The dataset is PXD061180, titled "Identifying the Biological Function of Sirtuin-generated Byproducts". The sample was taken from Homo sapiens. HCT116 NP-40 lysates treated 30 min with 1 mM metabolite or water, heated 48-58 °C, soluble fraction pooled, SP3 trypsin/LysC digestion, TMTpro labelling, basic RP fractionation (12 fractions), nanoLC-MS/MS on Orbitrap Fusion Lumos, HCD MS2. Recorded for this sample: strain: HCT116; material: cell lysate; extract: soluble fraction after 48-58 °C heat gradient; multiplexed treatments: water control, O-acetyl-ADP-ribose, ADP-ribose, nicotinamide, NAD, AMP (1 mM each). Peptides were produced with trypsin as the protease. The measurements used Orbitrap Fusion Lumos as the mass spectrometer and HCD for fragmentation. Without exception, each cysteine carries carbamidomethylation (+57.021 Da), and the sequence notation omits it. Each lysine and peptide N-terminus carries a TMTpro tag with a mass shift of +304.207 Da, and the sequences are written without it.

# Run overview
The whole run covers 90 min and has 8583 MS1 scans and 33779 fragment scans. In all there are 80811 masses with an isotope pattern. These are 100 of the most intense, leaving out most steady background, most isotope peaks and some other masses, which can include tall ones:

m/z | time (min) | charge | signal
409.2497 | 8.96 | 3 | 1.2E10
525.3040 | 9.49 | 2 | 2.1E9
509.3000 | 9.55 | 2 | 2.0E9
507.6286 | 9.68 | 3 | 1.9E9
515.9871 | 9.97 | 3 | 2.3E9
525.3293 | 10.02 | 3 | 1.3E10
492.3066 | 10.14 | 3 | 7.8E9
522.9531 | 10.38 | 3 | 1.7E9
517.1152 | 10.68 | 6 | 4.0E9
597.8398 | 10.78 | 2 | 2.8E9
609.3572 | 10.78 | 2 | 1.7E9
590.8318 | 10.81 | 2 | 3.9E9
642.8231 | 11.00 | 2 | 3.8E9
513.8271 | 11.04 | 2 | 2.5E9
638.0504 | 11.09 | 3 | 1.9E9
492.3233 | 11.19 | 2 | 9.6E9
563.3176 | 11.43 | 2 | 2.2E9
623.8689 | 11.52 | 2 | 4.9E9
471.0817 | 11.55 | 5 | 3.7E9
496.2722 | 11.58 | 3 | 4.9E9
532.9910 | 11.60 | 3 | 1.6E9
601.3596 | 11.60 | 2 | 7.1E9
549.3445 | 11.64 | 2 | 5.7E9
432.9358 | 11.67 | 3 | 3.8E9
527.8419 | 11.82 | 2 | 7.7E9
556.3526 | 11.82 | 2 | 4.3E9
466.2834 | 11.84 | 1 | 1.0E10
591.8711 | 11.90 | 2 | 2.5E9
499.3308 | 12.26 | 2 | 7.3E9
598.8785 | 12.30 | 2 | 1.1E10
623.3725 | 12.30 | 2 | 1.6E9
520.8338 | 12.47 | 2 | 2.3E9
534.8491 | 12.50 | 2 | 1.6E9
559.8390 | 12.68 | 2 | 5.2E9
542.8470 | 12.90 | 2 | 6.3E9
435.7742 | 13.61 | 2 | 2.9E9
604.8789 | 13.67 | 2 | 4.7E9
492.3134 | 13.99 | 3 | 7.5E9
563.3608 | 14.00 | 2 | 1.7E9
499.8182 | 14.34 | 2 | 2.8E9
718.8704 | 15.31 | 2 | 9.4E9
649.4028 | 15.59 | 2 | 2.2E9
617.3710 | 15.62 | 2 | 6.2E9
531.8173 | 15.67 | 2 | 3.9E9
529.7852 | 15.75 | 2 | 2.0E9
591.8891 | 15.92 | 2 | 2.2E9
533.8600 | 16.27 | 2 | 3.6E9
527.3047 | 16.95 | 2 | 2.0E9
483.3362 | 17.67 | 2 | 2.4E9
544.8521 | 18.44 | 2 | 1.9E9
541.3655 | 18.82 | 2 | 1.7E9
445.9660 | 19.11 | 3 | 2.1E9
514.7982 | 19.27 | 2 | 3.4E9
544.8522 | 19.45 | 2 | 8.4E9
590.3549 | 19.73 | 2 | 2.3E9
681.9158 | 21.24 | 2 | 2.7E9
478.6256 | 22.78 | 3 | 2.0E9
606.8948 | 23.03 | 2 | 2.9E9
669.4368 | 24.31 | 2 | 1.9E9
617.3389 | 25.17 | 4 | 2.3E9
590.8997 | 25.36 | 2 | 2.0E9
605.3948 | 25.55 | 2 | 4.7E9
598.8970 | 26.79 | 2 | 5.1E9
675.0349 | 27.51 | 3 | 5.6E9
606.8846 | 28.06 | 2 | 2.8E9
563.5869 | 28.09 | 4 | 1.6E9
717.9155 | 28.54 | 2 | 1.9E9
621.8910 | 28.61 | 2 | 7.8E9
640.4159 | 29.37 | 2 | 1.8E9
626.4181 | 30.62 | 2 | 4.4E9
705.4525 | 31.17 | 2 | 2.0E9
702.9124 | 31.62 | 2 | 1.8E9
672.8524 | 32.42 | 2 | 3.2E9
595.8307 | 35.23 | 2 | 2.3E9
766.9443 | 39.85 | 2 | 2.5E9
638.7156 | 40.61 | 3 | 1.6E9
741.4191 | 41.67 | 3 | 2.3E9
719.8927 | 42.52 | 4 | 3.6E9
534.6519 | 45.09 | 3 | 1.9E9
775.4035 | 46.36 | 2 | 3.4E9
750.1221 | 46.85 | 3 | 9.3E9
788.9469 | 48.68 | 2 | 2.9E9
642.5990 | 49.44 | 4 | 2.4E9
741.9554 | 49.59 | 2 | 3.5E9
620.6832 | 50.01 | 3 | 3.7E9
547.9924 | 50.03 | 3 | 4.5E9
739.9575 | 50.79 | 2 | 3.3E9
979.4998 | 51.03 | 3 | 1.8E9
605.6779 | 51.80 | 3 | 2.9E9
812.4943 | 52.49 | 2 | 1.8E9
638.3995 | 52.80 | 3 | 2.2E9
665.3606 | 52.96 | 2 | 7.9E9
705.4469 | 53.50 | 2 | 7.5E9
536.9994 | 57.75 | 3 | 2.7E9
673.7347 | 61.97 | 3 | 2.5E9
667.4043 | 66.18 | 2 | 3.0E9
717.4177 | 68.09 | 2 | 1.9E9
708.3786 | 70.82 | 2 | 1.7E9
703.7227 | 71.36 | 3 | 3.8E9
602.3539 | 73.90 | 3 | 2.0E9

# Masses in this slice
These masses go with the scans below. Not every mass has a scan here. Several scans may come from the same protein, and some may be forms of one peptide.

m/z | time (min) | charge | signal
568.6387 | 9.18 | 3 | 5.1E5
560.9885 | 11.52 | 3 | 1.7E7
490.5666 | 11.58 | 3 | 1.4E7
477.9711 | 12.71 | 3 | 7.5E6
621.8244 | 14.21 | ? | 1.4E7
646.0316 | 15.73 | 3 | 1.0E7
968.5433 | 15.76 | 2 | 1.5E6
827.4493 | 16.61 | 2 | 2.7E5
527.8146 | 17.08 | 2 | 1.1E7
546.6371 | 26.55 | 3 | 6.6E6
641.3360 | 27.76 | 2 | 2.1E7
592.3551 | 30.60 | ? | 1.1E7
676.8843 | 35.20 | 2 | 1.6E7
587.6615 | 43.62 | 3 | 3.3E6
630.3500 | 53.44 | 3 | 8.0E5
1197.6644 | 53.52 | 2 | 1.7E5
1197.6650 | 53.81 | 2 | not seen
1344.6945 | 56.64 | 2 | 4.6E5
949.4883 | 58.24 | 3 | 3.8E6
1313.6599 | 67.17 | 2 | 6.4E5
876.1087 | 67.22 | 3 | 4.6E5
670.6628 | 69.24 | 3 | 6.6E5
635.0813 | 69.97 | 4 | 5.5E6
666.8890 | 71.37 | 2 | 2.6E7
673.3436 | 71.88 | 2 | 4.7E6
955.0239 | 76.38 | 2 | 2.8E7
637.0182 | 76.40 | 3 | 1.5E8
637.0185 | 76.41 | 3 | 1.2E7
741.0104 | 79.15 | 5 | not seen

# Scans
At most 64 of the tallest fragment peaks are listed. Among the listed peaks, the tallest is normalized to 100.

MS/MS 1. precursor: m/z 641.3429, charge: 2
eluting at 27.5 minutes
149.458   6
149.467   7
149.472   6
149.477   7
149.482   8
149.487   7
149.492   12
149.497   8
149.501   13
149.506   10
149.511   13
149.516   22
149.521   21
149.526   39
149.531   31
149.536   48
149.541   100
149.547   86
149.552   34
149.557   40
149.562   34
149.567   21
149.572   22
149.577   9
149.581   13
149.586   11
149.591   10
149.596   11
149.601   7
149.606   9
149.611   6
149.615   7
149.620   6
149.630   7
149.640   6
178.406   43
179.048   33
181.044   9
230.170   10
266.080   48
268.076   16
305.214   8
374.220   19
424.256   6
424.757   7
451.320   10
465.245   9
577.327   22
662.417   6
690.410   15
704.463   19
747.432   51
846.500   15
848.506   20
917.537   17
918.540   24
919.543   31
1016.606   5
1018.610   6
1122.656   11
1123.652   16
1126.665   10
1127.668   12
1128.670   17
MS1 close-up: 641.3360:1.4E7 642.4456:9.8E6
Candidate: SAGGIGVAVSC [confident]
What each peak is: 179.048 (y1); 266.080 (y2); 577.327 (b4); 690.410 (b5); 747.432 (b6); 846.500 (b7); 917.537 (b8); 1016.606 (b9); 662.417 (a5); 305.214 (tag ion)

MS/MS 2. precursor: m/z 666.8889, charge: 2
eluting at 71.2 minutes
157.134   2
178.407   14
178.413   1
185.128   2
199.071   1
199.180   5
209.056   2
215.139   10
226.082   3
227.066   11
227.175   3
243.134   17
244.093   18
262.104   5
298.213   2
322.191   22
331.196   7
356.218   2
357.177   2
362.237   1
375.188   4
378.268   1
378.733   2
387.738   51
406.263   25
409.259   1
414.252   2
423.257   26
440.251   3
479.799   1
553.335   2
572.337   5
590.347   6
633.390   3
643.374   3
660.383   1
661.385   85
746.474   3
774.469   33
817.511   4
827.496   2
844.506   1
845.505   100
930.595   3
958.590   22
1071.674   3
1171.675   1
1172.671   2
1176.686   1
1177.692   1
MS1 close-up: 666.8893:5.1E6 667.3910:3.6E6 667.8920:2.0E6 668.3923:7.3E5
Candidate: TPSALAILEN [confident]
What each peak is: 262.104 (y2); 375.188 (y3); 406.263 (b1); 590.347 (b3); 661.385 (b4); 774.469 (b5); 845.505 (b6); 958.590 (b7); 1071.674 (b8); 244.093 (y2-H2O); 357.177 (y3-H2O); 572.337 (b3-H2O); 643.374 (b4-H2O); 827.496 (b6-H2O); 378.268 (a1); 633.390 (a4); 746.474 (a5); 817.511 (a6); 930.595 (a7); 157.134 (int AL-CO); 185.128 (int AL); 199.180 (int IL-CO); 215.139 (int LE-CO); 227.175 (int IL); 243.134 (int LE); 298.213 (int LAI); 356.218 (int ILE); 440.251 (int PSALA); 553.335 (int PSALAI)

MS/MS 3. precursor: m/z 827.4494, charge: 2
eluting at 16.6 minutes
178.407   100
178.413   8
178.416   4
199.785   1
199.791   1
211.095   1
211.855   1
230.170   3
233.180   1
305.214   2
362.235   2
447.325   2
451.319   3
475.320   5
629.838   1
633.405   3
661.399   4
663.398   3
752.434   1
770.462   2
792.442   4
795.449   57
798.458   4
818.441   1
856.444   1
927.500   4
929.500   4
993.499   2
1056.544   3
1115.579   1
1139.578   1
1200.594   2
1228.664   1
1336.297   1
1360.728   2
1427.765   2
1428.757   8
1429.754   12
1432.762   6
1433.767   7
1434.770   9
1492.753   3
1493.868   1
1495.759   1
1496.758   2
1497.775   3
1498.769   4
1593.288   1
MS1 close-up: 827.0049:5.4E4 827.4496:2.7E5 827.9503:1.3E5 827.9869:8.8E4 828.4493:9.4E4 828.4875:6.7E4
Candidate: GLWHEEM[+15.9949]K [fairly confident]
What each peak is: 451.319 (y1); 856.444 (y4); 993.499 (y5); 362.235 (b1); 475.320 (b2); 661.399 (b3); 798.458 (b4); 927.500 (b5); 1056.544 (b6); 663.398 (y3-CH4SO); 792.442 (y4-CH4SO); 929.500 (y5-CH4SO); 1115.579 (y6-CH4SO); 1228.664 (y7-CH4SO); 1139.578 (b7-CH4SO); 447.325 (a2); 633.405 (a3); 770.462 (a4); 795.449 (p-CH4SO++); 818.441 (p-H2O++); 305.214 (tag ion)

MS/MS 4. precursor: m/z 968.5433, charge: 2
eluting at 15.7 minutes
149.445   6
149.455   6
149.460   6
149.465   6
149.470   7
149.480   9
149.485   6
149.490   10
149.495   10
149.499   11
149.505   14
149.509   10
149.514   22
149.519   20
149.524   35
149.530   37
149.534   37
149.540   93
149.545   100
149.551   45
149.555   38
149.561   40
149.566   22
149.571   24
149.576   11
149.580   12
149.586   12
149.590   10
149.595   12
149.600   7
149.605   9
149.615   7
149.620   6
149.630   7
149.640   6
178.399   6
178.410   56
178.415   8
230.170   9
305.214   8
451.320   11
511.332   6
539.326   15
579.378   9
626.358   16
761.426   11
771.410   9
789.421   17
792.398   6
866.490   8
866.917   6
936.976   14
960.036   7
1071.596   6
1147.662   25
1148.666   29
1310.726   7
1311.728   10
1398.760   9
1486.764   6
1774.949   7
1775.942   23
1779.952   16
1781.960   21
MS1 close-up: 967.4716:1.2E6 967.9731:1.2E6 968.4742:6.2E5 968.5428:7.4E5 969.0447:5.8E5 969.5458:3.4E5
Candidate: PHSYPALSAEQK [fairly confident]
What each peak is: 451.320 (y1); 579.378 (y2); 866.490 (y5); 1147.662 (y8); 1310.726 (y9); 539.326 (b2); 626.358 (b3); 789.421 (b4); 771.410 (b4-H2O); 511.332 (a2); 761.426 (a4); 960.036 (p-NH3++); 305.214 (tag ion); 1148.666 (y8 isotope); 1311.728 (y9 isotope)

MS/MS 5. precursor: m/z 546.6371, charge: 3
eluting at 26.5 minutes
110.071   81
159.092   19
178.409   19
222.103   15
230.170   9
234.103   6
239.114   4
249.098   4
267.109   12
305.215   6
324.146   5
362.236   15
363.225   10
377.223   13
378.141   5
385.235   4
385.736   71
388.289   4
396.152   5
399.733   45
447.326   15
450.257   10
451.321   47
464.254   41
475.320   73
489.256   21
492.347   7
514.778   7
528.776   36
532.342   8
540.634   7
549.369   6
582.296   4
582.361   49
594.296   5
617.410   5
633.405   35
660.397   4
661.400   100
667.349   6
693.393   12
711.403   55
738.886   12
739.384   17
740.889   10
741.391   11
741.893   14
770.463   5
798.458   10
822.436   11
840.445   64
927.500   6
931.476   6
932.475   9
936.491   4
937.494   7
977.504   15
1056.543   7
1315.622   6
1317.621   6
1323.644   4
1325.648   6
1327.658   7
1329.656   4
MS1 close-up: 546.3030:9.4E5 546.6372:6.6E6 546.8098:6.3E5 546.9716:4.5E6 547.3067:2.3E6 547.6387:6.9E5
Against scan 3, this peptide measures about 15.99 Da lighter. Shared peaks include scan 3's b1, b2, b3, b4, b5, b6 and y1. Shifted by that mass: that scan's y4 to 840.445, y5 to 977.504.
Candidate: GLWHEEMK [confident]
What each peak is: 451.321 (y1); 582.361 (y2); 711.403 (y3); 840.445 (y4); 977.504 (y5); 489.256 (y5++); 582.296 (y6++); 362.236 (b1); 475.320 (b2); 661.400 (b3); 798.458 (b4); 399.733 (b4++); 927.500 (b5); 464.254 (b5++); 1056.543 (b6); 528.776 (b6++); 594.296 (b7++); 693.393 (y3-H2O); 822.436 (y4-H2O); 447.326 (a2); 633.405 (a3); 770.463 (a4); 540.634 (p-H2O+++); 239.114 (int HE-CO); 249.098 (int HE-H2O); 267.109 (int HE); 324.146 (int WH); 378.141 (int HEE-H2O); 396.152 (int HEE); 110.071 (imm(H)); 159.092 (imm(W)); 305.215 (tag ion)

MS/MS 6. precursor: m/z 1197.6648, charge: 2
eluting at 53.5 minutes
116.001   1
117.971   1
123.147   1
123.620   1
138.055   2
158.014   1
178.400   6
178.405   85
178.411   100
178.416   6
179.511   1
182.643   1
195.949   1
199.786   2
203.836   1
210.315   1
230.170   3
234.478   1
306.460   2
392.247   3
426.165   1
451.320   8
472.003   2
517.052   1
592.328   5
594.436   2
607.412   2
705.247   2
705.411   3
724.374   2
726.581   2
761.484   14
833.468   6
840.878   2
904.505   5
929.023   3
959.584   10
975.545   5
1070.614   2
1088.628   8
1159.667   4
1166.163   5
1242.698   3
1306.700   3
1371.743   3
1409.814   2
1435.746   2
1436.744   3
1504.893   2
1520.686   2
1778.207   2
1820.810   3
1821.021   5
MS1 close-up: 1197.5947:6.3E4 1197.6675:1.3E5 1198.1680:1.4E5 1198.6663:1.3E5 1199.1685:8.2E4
Candidate: SAELQAALAM[+15.9949]EPTPGGVK [confident]
What each peak is: 451.320 (y1); 607.412 (y3); 761.484 (y5); 959.584 (y7); 392.247 (b1); 592.328 (b3); 705.411 (b4); 833.468 (b5); 904.505 (b6); 975.545 (b7); 1088.628 (b8); 1159.667 (b9); 1306.700 (b10); 1435.746 (b11); 1242.698 (y10-CH4SO); 1070.614 (b8-H2O); 1371.743 (b11-CH4SO); 1436.744 (b11 isotope)

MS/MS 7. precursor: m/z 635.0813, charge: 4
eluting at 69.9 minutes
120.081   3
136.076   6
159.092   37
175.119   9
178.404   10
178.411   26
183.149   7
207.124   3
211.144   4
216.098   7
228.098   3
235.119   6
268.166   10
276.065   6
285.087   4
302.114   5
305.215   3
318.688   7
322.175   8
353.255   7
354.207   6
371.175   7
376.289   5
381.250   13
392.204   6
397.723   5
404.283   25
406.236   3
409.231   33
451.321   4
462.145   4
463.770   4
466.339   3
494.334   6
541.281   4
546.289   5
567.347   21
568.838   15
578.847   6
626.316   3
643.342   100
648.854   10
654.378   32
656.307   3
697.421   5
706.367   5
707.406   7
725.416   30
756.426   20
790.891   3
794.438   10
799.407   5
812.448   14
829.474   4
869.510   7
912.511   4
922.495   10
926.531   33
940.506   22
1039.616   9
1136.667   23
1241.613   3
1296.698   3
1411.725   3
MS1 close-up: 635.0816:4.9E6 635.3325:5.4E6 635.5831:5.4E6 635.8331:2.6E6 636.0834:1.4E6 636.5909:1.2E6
Candidate: VYSASQWDCPLGLIPHPHR [confident]
What each peak is: 175.119 (y1); 409.231 (y3); 546.289 (y4); 643.342 (y5); 322.175 (y5++); 756.426 (y6); 869.510 (y7); 926.531 (y8); 463.770 (y8++); 1039.616 (y9); 1136.667 (y10); 568.838 (y10++); 1296.698 (y11); 648.854 (y11++); 1411.725 (y12); 706.367 (y12++); 799.407 (y13++); 404.283 (b1); 567.347 (b2); 654.378 (b3); 725.416 (b4); 812.448 (b5); 940.506 (b6); 1241.613 (b8); 392.204 (y3-NH3); 626.316 (y5-NH3); 790.891 (y13-NH3++); 707.406 (b4-H2O); 794.438 (b5-H2O); 922.495 (b6-H2O); 376.289 (a1); 697.421 (a4); 912.511 (a6); 183.149 (int PL-CO); 207.124 (int PH-CO); 211.144 (int PL); 216.098 (int SQ); 235.119 (int PH); 268.166 (int PLG); 276.065 (int DC); 302.114 (int WD); 371.175 (int CPL); 381.250 (int PLGL); 462.145 (int WDC); 494.334 (int PLGLI); 136.076 (imm(Y)); 159.092 (imm(W)); 305.215 (tag ion)

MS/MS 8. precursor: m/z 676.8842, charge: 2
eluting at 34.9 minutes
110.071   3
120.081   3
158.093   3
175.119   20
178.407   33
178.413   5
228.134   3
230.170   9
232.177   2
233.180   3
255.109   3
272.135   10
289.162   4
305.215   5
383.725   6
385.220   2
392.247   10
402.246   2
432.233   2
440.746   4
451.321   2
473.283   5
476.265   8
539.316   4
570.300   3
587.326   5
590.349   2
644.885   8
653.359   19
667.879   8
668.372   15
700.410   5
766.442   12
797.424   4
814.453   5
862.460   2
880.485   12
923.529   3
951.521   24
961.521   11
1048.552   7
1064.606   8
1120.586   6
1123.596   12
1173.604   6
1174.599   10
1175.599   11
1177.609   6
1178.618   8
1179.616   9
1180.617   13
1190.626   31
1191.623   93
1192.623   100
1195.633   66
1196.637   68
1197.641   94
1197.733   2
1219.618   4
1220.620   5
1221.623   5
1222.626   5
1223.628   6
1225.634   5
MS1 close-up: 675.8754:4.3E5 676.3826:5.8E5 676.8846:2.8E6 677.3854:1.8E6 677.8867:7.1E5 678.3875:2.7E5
Candidate: SFNLNAINR [confident]
What each peak is: 175.119 (y1); 289.162 (y2); 402.246 (y3); 473.283 (y4); 587.326 (y5); 700.410 (y6); 814.453 (y7); 961.521 (y8); 392.247 (b1); 539.316 (b2); 653.359 (b3); 766.442 (b4); 880.485 (b5); 951.521 (b6); 1064.606 (b7); 158.093 (y1-NH3); 272.135 (y2-NH3); 385.220 (y3-NH3); 570.300 (y5-NH3); 797.424 (y7-NH3); 923.529 (a6); 667.879 (p-H2O++); 668.372 (p-NH3++); 120.081 (imm(F)); 305.215 (tag ion)

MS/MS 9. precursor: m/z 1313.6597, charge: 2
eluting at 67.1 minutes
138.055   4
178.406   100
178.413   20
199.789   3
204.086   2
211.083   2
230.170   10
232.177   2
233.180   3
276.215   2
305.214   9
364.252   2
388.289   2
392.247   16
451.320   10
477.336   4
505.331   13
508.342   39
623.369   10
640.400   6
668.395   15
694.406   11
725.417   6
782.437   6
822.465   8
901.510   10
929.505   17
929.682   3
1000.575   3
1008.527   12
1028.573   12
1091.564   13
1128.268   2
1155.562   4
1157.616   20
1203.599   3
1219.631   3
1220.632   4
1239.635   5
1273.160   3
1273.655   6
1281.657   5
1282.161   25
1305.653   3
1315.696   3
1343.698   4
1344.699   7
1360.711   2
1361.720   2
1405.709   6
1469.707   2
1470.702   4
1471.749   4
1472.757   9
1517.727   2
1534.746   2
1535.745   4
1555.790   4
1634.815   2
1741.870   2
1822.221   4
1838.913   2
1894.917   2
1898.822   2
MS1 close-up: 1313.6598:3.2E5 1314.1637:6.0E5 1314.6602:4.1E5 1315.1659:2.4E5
Candidate: SLYGGFVEWQM[+15.9949]GEQADGK [confident]
What each peak is: 451.320 (y1); 508.342 (y2); 623.369 (y3); 694.406 (y4); 822.465 (y5); 1008.527 (y7); 1155.562 (y8); 1469.707 (y10); 392.247 (b1); 505.331 (b2); 668.395 (b3); 725.417 (b4); 782.437 (b5); 929.505 (b6); 1028.573 (b7); 1157.616 (b8); 1343.698 (b9); 1471.749 (b10); 1091.564 (y8-CH4SO); 1219.631 (y9-CH4SO); 1405.709 (y10-CH4SO); 1534.746 (y11-CH4SO); 1894.917 (y15-CH4SO); 364.252 (a1); 477.336 (a2); 640.400 (a3); 901.510 (a6); 1000.575 (a7); 1315.696 (a9); 1281.657 (p-CH4SO++); 305.214 (tag ion); 1220.632 (y9-CH4SO isotope); 1344.699 (b9 isotope); 1470.702 (y10 isotope); 1535.745 (y11-CH4SO isotope)

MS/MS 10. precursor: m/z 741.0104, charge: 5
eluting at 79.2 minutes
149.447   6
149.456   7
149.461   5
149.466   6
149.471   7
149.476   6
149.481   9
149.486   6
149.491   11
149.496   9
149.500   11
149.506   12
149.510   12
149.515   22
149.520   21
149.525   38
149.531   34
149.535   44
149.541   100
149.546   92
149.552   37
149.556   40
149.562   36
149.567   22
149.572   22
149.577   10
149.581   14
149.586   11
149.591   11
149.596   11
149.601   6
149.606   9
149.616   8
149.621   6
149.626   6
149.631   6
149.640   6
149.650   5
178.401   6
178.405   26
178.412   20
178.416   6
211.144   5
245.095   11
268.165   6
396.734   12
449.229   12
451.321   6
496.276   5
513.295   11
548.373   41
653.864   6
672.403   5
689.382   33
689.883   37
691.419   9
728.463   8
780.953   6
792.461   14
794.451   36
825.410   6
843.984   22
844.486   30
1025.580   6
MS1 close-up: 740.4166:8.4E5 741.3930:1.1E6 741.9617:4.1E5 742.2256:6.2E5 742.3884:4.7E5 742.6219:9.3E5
Candidate: RPQQPNPPSAPLVPGLLDQSNPLSTPM[+15.9949]PK [fairly confident]
What each peak is: 451.321 (y1); 548.373 (y2); 792.461 (y4); 396.734 (y4++); 1025.580 (b6); 513.295 (b6++); 653.864 (b9++); 689.382 (b10++); 794.451 (b12++); 843.984 (b13++); 728.463 (y4-CH4SO); 689.883 (b10++ isotope); 844.486 (b13++ isotope)

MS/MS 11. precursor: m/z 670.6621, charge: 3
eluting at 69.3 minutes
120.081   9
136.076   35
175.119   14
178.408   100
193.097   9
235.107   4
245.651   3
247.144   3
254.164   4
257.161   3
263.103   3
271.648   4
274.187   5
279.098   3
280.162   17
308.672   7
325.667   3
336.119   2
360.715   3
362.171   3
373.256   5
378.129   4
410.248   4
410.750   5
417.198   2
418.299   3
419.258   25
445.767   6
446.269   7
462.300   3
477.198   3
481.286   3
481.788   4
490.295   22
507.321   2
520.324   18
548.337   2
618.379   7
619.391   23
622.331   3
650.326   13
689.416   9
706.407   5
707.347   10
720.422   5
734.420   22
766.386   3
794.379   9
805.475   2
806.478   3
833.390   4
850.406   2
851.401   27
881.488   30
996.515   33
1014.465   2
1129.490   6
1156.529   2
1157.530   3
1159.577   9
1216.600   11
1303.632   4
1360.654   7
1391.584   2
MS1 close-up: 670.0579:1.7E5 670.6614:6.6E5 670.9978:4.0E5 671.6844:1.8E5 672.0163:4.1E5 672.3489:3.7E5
Candidate: NACGSGYDFDVFVVR [confident]
What each peak is: 175.119 (y1); 274.187 (y2); 373.256 (y3); 520.324 (y4); 619.391 (y5); 734.420 (y6); 881.488 (y7); 996.515 (y8); 1159.577 (y9); 1216.600 (y10); 1303.632 (y11); 1360.654 (y12); 419.258 (b1); 490.295 (b2); 650.326 (b3); 707.347 (b4); 794.379 (b5); 851.401 (b6); 1014.465 (b7); 1129.490 (b8); 1391.584 (b10); 257.161 (y2-NH3); 833.390 (b6-H2O); 462.300 (a2); 622.331 (a3); 766.386 (a5); 235.107 (int DF-CO); 247.144 (int VF); 263.103 (int DF); 279.098 (int YD); 336.119 (int GYD); 362.171 (int FDV); 378.129 (int DFD); 477.198 (int DFDV); 120.081 (imm(F)); 136.076 (imm(Y))

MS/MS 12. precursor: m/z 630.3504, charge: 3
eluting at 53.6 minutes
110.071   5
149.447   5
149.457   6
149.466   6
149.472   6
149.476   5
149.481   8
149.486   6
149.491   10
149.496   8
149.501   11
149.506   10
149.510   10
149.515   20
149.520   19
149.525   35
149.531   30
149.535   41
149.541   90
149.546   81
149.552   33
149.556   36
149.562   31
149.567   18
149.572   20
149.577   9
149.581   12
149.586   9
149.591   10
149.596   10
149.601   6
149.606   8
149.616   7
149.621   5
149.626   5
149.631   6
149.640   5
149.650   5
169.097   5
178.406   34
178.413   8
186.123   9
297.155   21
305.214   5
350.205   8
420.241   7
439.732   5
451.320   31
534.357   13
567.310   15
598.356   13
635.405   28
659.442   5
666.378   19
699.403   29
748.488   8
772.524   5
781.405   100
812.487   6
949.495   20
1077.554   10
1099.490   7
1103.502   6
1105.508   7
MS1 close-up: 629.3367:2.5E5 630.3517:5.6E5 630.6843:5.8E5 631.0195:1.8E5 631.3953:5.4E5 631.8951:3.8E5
Candidate: DFVDPAQITM[+15.9949]K [confident]
What each peak is: 451.320 (y1); 598.356 (y2); 699.403 (y3); 350.205 (y3++); 812.487 (y4); 420.241 (b1); 567.310 (b2); 666.378 (b3); 781.405 (b4); 949.495 (b6); 1077.554 (b7); 534.357 (y2-CH4SO); 635.405 (y3-CH4SO); 748.488 (y4-CH4SO); 297.155 (int PAQ); 305.214 (tag ion)

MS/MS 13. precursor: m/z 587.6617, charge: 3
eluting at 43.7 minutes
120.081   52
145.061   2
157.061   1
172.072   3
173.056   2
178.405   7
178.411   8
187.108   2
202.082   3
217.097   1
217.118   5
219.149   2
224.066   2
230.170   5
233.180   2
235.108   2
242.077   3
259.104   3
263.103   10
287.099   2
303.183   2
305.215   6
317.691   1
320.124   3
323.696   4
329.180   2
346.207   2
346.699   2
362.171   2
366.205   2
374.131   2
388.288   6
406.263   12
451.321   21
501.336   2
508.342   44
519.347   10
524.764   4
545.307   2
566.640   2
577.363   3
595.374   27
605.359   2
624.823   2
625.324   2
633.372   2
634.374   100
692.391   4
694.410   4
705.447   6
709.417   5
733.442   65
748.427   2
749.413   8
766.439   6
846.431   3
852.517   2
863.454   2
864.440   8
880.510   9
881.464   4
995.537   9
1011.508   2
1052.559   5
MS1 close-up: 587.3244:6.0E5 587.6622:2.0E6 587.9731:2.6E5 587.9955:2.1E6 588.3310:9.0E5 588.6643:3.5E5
Candidate: TIDVFDGNSGK [confident]
What each peak is: 451.321 (y1); 508.342 (y2); 595.374 (y3); 709.417 (y4); 766.439 (y5); 881.464 (y6); 406.263 (b1); 519.347 (b2); 634.374 (b3); 733.442 (b4); 880.510 (b5); 995.537 (b6); 1052.559 (b7); 577.363 (y3-H2O); 692.391 (y4-NH3); 346.207 (y4-H2O++); 346.699 (y4-NH3++); 748.427 (y5-H2O); 749.413 (y5-NH3); 863.454 (y6-H2O); 864.440 (y6-NH3); 1011.508 (y7-NH3); 501.336 (b2-H2O); 705.447 (a4); 852.517 (a5); 145.061 (int SG); 172.072 (int GN); 173.056 (int DG); 202.082 (int NS); 235.108 (int FD-CO); 259.104 (int GNS); 263.103 (int FD); 287.099 (int DGN); 320.124 (int FDG); 362.171 (int DVF); 374.131 (int DGNS); 120.081 (imm(F)); 305.215 (tag ion)

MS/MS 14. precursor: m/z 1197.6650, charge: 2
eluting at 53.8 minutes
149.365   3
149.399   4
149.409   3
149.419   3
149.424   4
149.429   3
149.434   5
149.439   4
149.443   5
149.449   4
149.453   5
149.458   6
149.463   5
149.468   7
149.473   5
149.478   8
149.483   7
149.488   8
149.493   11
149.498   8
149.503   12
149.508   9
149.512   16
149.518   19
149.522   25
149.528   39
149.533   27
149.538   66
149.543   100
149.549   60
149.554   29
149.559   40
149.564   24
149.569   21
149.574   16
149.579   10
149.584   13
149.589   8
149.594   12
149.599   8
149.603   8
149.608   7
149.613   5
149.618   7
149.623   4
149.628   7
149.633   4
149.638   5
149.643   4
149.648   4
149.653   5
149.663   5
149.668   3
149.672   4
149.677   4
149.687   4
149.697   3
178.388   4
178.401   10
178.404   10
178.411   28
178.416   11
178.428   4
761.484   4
Candidate: SAELQAALAM[+15.9949]EPTPGGVK [tentative]
What each peak is: 761.484 (y5)

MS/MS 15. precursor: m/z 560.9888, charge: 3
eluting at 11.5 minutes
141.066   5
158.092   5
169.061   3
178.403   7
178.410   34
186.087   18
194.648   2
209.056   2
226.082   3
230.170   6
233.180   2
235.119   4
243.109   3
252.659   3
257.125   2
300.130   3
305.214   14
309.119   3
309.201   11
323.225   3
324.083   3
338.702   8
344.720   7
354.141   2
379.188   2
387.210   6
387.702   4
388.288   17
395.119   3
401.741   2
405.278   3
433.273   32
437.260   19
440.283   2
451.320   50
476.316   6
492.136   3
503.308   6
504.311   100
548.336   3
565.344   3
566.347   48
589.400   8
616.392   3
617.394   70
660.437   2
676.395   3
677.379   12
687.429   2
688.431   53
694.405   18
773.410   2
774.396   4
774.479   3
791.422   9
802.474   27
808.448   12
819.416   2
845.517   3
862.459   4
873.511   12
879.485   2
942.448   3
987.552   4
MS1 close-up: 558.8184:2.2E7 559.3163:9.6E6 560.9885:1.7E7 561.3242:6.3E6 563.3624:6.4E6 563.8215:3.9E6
Candidate: QALANANQDK [confident]
What each peak is: 451.320 (y1); 566.347 (y2); 694.405 (y3); 808.448 (y4); 879.485 (y5); 433.273 (b1); 504.311 (b2); 617.394 (b3); 688.431 (b4); 802.474 (b5); 873.511 (b6); 987.552 (b7); 548.336 (y2-H2O); 676.395 (y3-H2O); 677.379 (y3-NH3); 338.702 (y3-H2O++); 791.422 (y4-NH3); 862.459 (y5-NH3); 405.278 (a1); 476.316 (a2); 589.400 (a3); 660.437 (a4); 774.479 (a5); 845.517 (a6); 158.092 (int AN-CO); 186.087 (int AN); 243.109 (int NQ); 257.125 (int ANA); 300.130 (int NAN); 305.214 (tag ion)

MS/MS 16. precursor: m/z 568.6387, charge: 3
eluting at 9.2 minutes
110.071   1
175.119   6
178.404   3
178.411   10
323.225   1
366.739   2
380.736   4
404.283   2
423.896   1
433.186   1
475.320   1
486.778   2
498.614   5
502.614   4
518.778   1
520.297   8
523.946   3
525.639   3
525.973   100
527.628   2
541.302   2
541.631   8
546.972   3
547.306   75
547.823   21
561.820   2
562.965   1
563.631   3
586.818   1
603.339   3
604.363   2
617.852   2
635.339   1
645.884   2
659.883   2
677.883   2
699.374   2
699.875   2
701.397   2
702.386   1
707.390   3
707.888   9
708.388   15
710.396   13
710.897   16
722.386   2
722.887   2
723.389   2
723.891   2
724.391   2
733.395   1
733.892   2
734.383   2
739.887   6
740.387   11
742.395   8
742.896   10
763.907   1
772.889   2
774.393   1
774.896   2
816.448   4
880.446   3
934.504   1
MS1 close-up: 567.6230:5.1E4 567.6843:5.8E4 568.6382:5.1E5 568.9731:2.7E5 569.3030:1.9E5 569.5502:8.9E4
Candidate: VAERPQHM[+15.9949]LM[+15.9949]R [fairly confident]
What each peak is: 175.119 (y1); 404.283 (b1); 475.320 (b2); 604.363 (b3); 380.736 (b4++); 561.820 (b7++); 635.339 (b8++); 880.446 (y7-CH4SO); 547.306 (p-CH4SO+++); 562.965 (p-NH3+++); 110.071 (imm(H))

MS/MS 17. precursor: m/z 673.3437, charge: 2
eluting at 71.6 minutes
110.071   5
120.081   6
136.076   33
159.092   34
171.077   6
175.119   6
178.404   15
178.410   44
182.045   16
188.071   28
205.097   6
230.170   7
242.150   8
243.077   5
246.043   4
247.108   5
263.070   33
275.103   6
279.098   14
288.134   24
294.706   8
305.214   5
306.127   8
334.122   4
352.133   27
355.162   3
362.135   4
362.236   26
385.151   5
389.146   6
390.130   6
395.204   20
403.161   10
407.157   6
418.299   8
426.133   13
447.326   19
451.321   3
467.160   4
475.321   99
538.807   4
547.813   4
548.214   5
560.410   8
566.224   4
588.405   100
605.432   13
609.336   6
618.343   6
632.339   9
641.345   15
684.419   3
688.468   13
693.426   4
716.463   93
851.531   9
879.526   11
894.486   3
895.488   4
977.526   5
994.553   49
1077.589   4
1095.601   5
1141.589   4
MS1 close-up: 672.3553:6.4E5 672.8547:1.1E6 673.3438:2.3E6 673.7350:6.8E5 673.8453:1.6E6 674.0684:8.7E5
Candidate: GILQYDM[+15.9949]W [confident]
What each peak is: 205.097 (y1); 352.133 (y2); 467.160 (y3); 362.236 (b1); 475.321 (b2); 588.405 (b3); 716.463 (b4); 879.526 (b5); 994.553 (b6); 1141.589 (b7); 288.134 (y2-CH4SO); 334.122 (y2-H2O); 403.161 (y3-CH4SO); 566.224 (y4-CH4SO); 977.526 (b6-NH3); 1077.589 (b7-CH4SO); 447.326 (a2); 560.410 (a3); 688.468 (a4); 851.531 (a5); 641.345 (p-CH4SO++); 242.150 (int LQ); 263.070 (int DM[+15.9949]); 279.098 (int YD); 407.157 (int QYD); 426.133 (int YDM[+15.9949]); 136.076 (imm(Y)); 159.092 (imm(W)); 305.214 (tag ion)

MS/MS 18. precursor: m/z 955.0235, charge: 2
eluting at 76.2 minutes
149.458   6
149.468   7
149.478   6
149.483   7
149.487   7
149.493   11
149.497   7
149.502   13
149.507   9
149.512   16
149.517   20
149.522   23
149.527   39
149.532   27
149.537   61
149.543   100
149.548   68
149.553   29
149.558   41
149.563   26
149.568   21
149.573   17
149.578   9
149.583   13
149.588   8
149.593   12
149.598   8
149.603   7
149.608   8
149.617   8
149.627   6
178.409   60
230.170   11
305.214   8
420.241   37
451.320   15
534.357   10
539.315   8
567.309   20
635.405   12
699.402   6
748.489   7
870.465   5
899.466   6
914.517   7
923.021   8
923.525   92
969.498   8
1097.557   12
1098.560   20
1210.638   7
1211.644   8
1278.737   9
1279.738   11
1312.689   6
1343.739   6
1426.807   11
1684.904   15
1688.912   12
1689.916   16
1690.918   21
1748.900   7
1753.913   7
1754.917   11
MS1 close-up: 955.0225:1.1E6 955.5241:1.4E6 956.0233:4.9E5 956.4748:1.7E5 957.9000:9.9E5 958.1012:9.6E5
Candidate: DFPSFAQLTM[+15.9949]K [confident]
What each peak is: 451.320 (y1); 699.402 (y3); 420.241 (b1); 567.309 (b2); 969.498 (b6); 1097.557 (b7); 1210.638 (b8); 534.357 (y2-CH4SO); 635.405 (y3-CH4SO); 748.489 (y4-CH4SO); 923.525 (y5-NH3); 1278.737 (y9-CH4SO); 539.315 (a2); 923.021 (p-CH4SO++); 305.214 (tag ion); 1211.644 (b8 isotope); 1279.738 (y9-CH4SO isotope)

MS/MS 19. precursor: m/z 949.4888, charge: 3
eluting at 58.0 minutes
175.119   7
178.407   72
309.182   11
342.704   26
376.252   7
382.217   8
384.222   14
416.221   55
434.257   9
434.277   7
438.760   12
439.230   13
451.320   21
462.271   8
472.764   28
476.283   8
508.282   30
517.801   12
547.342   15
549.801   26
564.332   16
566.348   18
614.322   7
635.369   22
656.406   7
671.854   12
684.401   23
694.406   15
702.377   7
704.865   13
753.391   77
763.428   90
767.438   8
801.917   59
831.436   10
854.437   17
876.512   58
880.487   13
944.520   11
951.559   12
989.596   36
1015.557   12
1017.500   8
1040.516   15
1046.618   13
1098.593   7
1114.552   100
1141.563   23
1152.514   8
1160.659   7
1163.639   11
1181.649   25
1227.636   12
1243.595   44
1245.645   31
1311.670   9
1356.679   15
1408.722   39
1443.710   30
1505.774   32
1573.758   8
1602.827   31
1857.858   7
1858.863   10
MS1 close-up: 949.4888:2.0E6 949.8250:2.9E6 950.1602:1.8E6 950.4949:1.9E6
Candidate: ASTAQILGNNESIEPYTSNIYTR [confident]
What each peak is: 175.119 (y1); 439.230 (y3); 753.391 (y6); 854.437 (y7); 1017.500 (y8); 1114.552 (y9); 1243.595 (y10); 1356.679 (y11); 1443.710 (y12); 1857.858 (y16); 376.252 (b1); 564.332 (b3); 635.369 (b4); 763.428 (b5); 876.512 (b6); 989.596 (b7); 1046.618 (b8); 1160.659 (b9); 1858.863 (y16 isotope)

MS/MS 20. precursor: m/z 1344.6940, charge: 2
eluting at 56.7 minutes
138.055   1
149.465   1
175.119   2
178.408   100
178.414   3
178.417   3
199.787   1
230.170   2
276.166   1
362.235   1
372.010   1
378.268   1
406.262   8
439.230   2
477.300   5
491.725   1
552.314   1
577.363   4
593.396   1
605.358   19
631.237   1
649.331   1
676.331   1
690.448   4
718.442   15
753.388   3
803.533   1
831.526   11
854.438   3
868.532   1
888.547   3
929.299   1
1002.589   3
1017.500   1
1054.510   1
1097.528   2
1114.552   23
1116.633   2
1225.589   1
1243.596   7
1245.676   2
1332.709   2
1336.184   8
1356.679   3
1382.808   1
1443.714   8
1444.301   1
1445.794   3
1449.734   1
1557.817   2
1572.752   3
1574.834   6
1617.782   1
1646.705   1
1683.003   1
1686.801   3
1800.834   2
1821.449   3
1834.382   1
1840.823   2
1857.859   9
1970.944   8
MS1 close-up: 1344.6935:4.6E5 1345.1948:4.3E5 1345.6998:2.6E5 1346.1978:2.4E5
Against scan 19, the neutral mass is about 158.07 Da lighter. Shared peaks include scan 19's y6, y7, y8, y9, y10, y11, y12 and y16. Shifted by that mass: scan 19's b3 to 406.262 (b1 here), b4 to 477.300 (b2 here), b5 to 605.358 (b3 here), b6 to 718.442 (b4 here), b7 to 831.526 (b5 here).
Candidate: TAQILGNNESIEPYTSNIYTR [confident]
What each peak is: 175.119 (y1); 276.166 (y2); 439.230 (y3); 552.314 (y4); 753.388 (y6); 854.438 (y7); 1017.500 (y8); 1114.552 (y9); 1243.596 (y10); 1356.679 (y11); 1443.714 (y12); 1572.752 (y13); 1686.801 (y14); 1800.834 (y15); 1857.859 (y16); 1970.944 (y17); 406.262 (b1); 477.300 (b2); 605.358 (b3); 718.442 (b4); 831.526 (b5); 888.547 (b6); 1002.589 (b7); 1116.633 (b8); 1245.676 (b9); 1332.709 (b10); 1445.794 (b11); 1574.834 (b12); 649.331 (y5-NH3); 1097.528 (y9-NH3); 1225.589 (y10-H2O); 1840.823 (y16-NH3); 1557.817 (b12-NH3); 378.268 (a1); 577.363 (a3); 690.448 (a4); 803.533 (a5); 1336.184 (p-NH3++); 676.331 (int PYTSNI)

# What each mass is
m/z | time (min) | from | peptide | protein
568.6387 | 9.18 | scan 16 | VAERPQHM[+15.9949]LM[+15.9949]R | RRM1
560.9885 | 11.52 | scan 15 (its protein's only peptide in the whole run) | QALANANQDK | BLTP3A (rests on one peptide)
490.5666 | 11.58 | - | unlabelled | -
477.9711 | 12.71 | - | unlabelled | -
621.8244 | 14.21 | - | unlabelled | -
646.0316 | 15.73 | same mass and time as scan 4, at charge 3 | PHSYPALSAEQK | ALDOC
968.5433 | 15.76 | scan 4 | PHSYPALSAEQK | ALDOC
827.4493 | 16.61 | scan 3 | GLWHEEM[+15.9949]K | RRM1
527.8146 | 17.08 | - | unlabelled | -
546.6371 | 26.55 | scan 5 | GLWHEEMK | RRM1
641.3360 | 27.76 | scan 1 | SAGGIGVAVSC | RRM1
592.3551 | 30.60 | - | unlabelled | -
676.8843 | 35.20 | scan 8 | SFNLNAINR | ALDOC
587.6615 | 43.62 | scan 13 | TIDVFDGNSGK | DDB2
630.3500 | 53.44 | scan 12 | DFVDPAQITM[+15.9949]K | RRM1
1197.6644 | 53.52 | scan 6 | SAELQAALAM[+15.9949]EPTPGGVK | MVD
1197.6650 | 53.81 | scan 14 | SAELQAALAM[+15.9949]EPTPGGVK (uncertain) | MVD, if the peptide is right
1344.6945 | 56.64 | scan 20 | TAQILGNNESIEPYTSNIYTR | RRM1
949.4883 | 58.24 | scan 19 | ASTAQILGNNESIEPYTSNIYTR | RRM1
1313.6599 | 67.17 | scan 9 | SLYGGFVEWQM[+15.9949]GEQADGK | MVD
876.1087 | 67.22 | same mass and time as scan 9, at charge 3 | SLYGGFVEWQM[+15.9949]GEQADGK | MVD
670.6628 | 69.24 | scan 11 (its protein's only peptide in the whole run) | NACGSGYDFDVFVVR | NDUFV1 (rests on one peptide)
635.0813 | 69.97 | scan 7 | VYSASQWDCPLGLIPHPHR | DDB2
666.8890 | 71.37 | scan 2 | TPSALAILEN | ALDOC
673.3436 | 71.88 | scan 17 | GILQYDM[+15.9949]W | RRM1
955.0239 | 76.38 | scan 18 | DFPSFAQLTM[+15.9949]K | MVD
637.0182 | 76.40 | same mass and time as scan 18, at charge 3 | DFPSFAQLTM[+15.9949]K | MVD
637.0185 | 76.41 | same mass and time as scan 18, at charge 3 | DFPSFAQLTM[+15.9949]K | MVD
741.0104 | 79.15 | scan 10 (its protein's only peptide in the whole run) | RPQQPNPPSAPLVPGLLDQSNPLSTPM[+15.9949]PK | GTF3C2 (rests on one peptide)

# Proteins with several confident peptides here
- Scans 1, 3, 5, 12, 16, 17, 19 and 20: 7 peptides of Ribonucleoside-diphosphate reductase large subunit (RRM1, P23921). These scans cover residues 32-42, 163-173, 244-254, 564-571, 605-627 and 649-656 of its 792 residues.
- Scans 2, 4 and 8: 3 peptides of Fructose-bisphosphate aldolase C (ALDOC, P09972). These scans cover residues 2-13, 158-167 and 281-289 of its 364 residues.
- Scans 6, 9 and 18: 3 peptides of Diphosphomevalonate decarboxylase (MVD, P53602). These scans cover residues 162-179, 248-258 and 351-368 of its 400 residues. Scan 14 may belong here too.
- Scans 7 and 13: 2 peptides of DNA damage-binding protein 2 (DDB2, Q92466). These scans cover residues 314-332 and 371-381 of its 427 residues.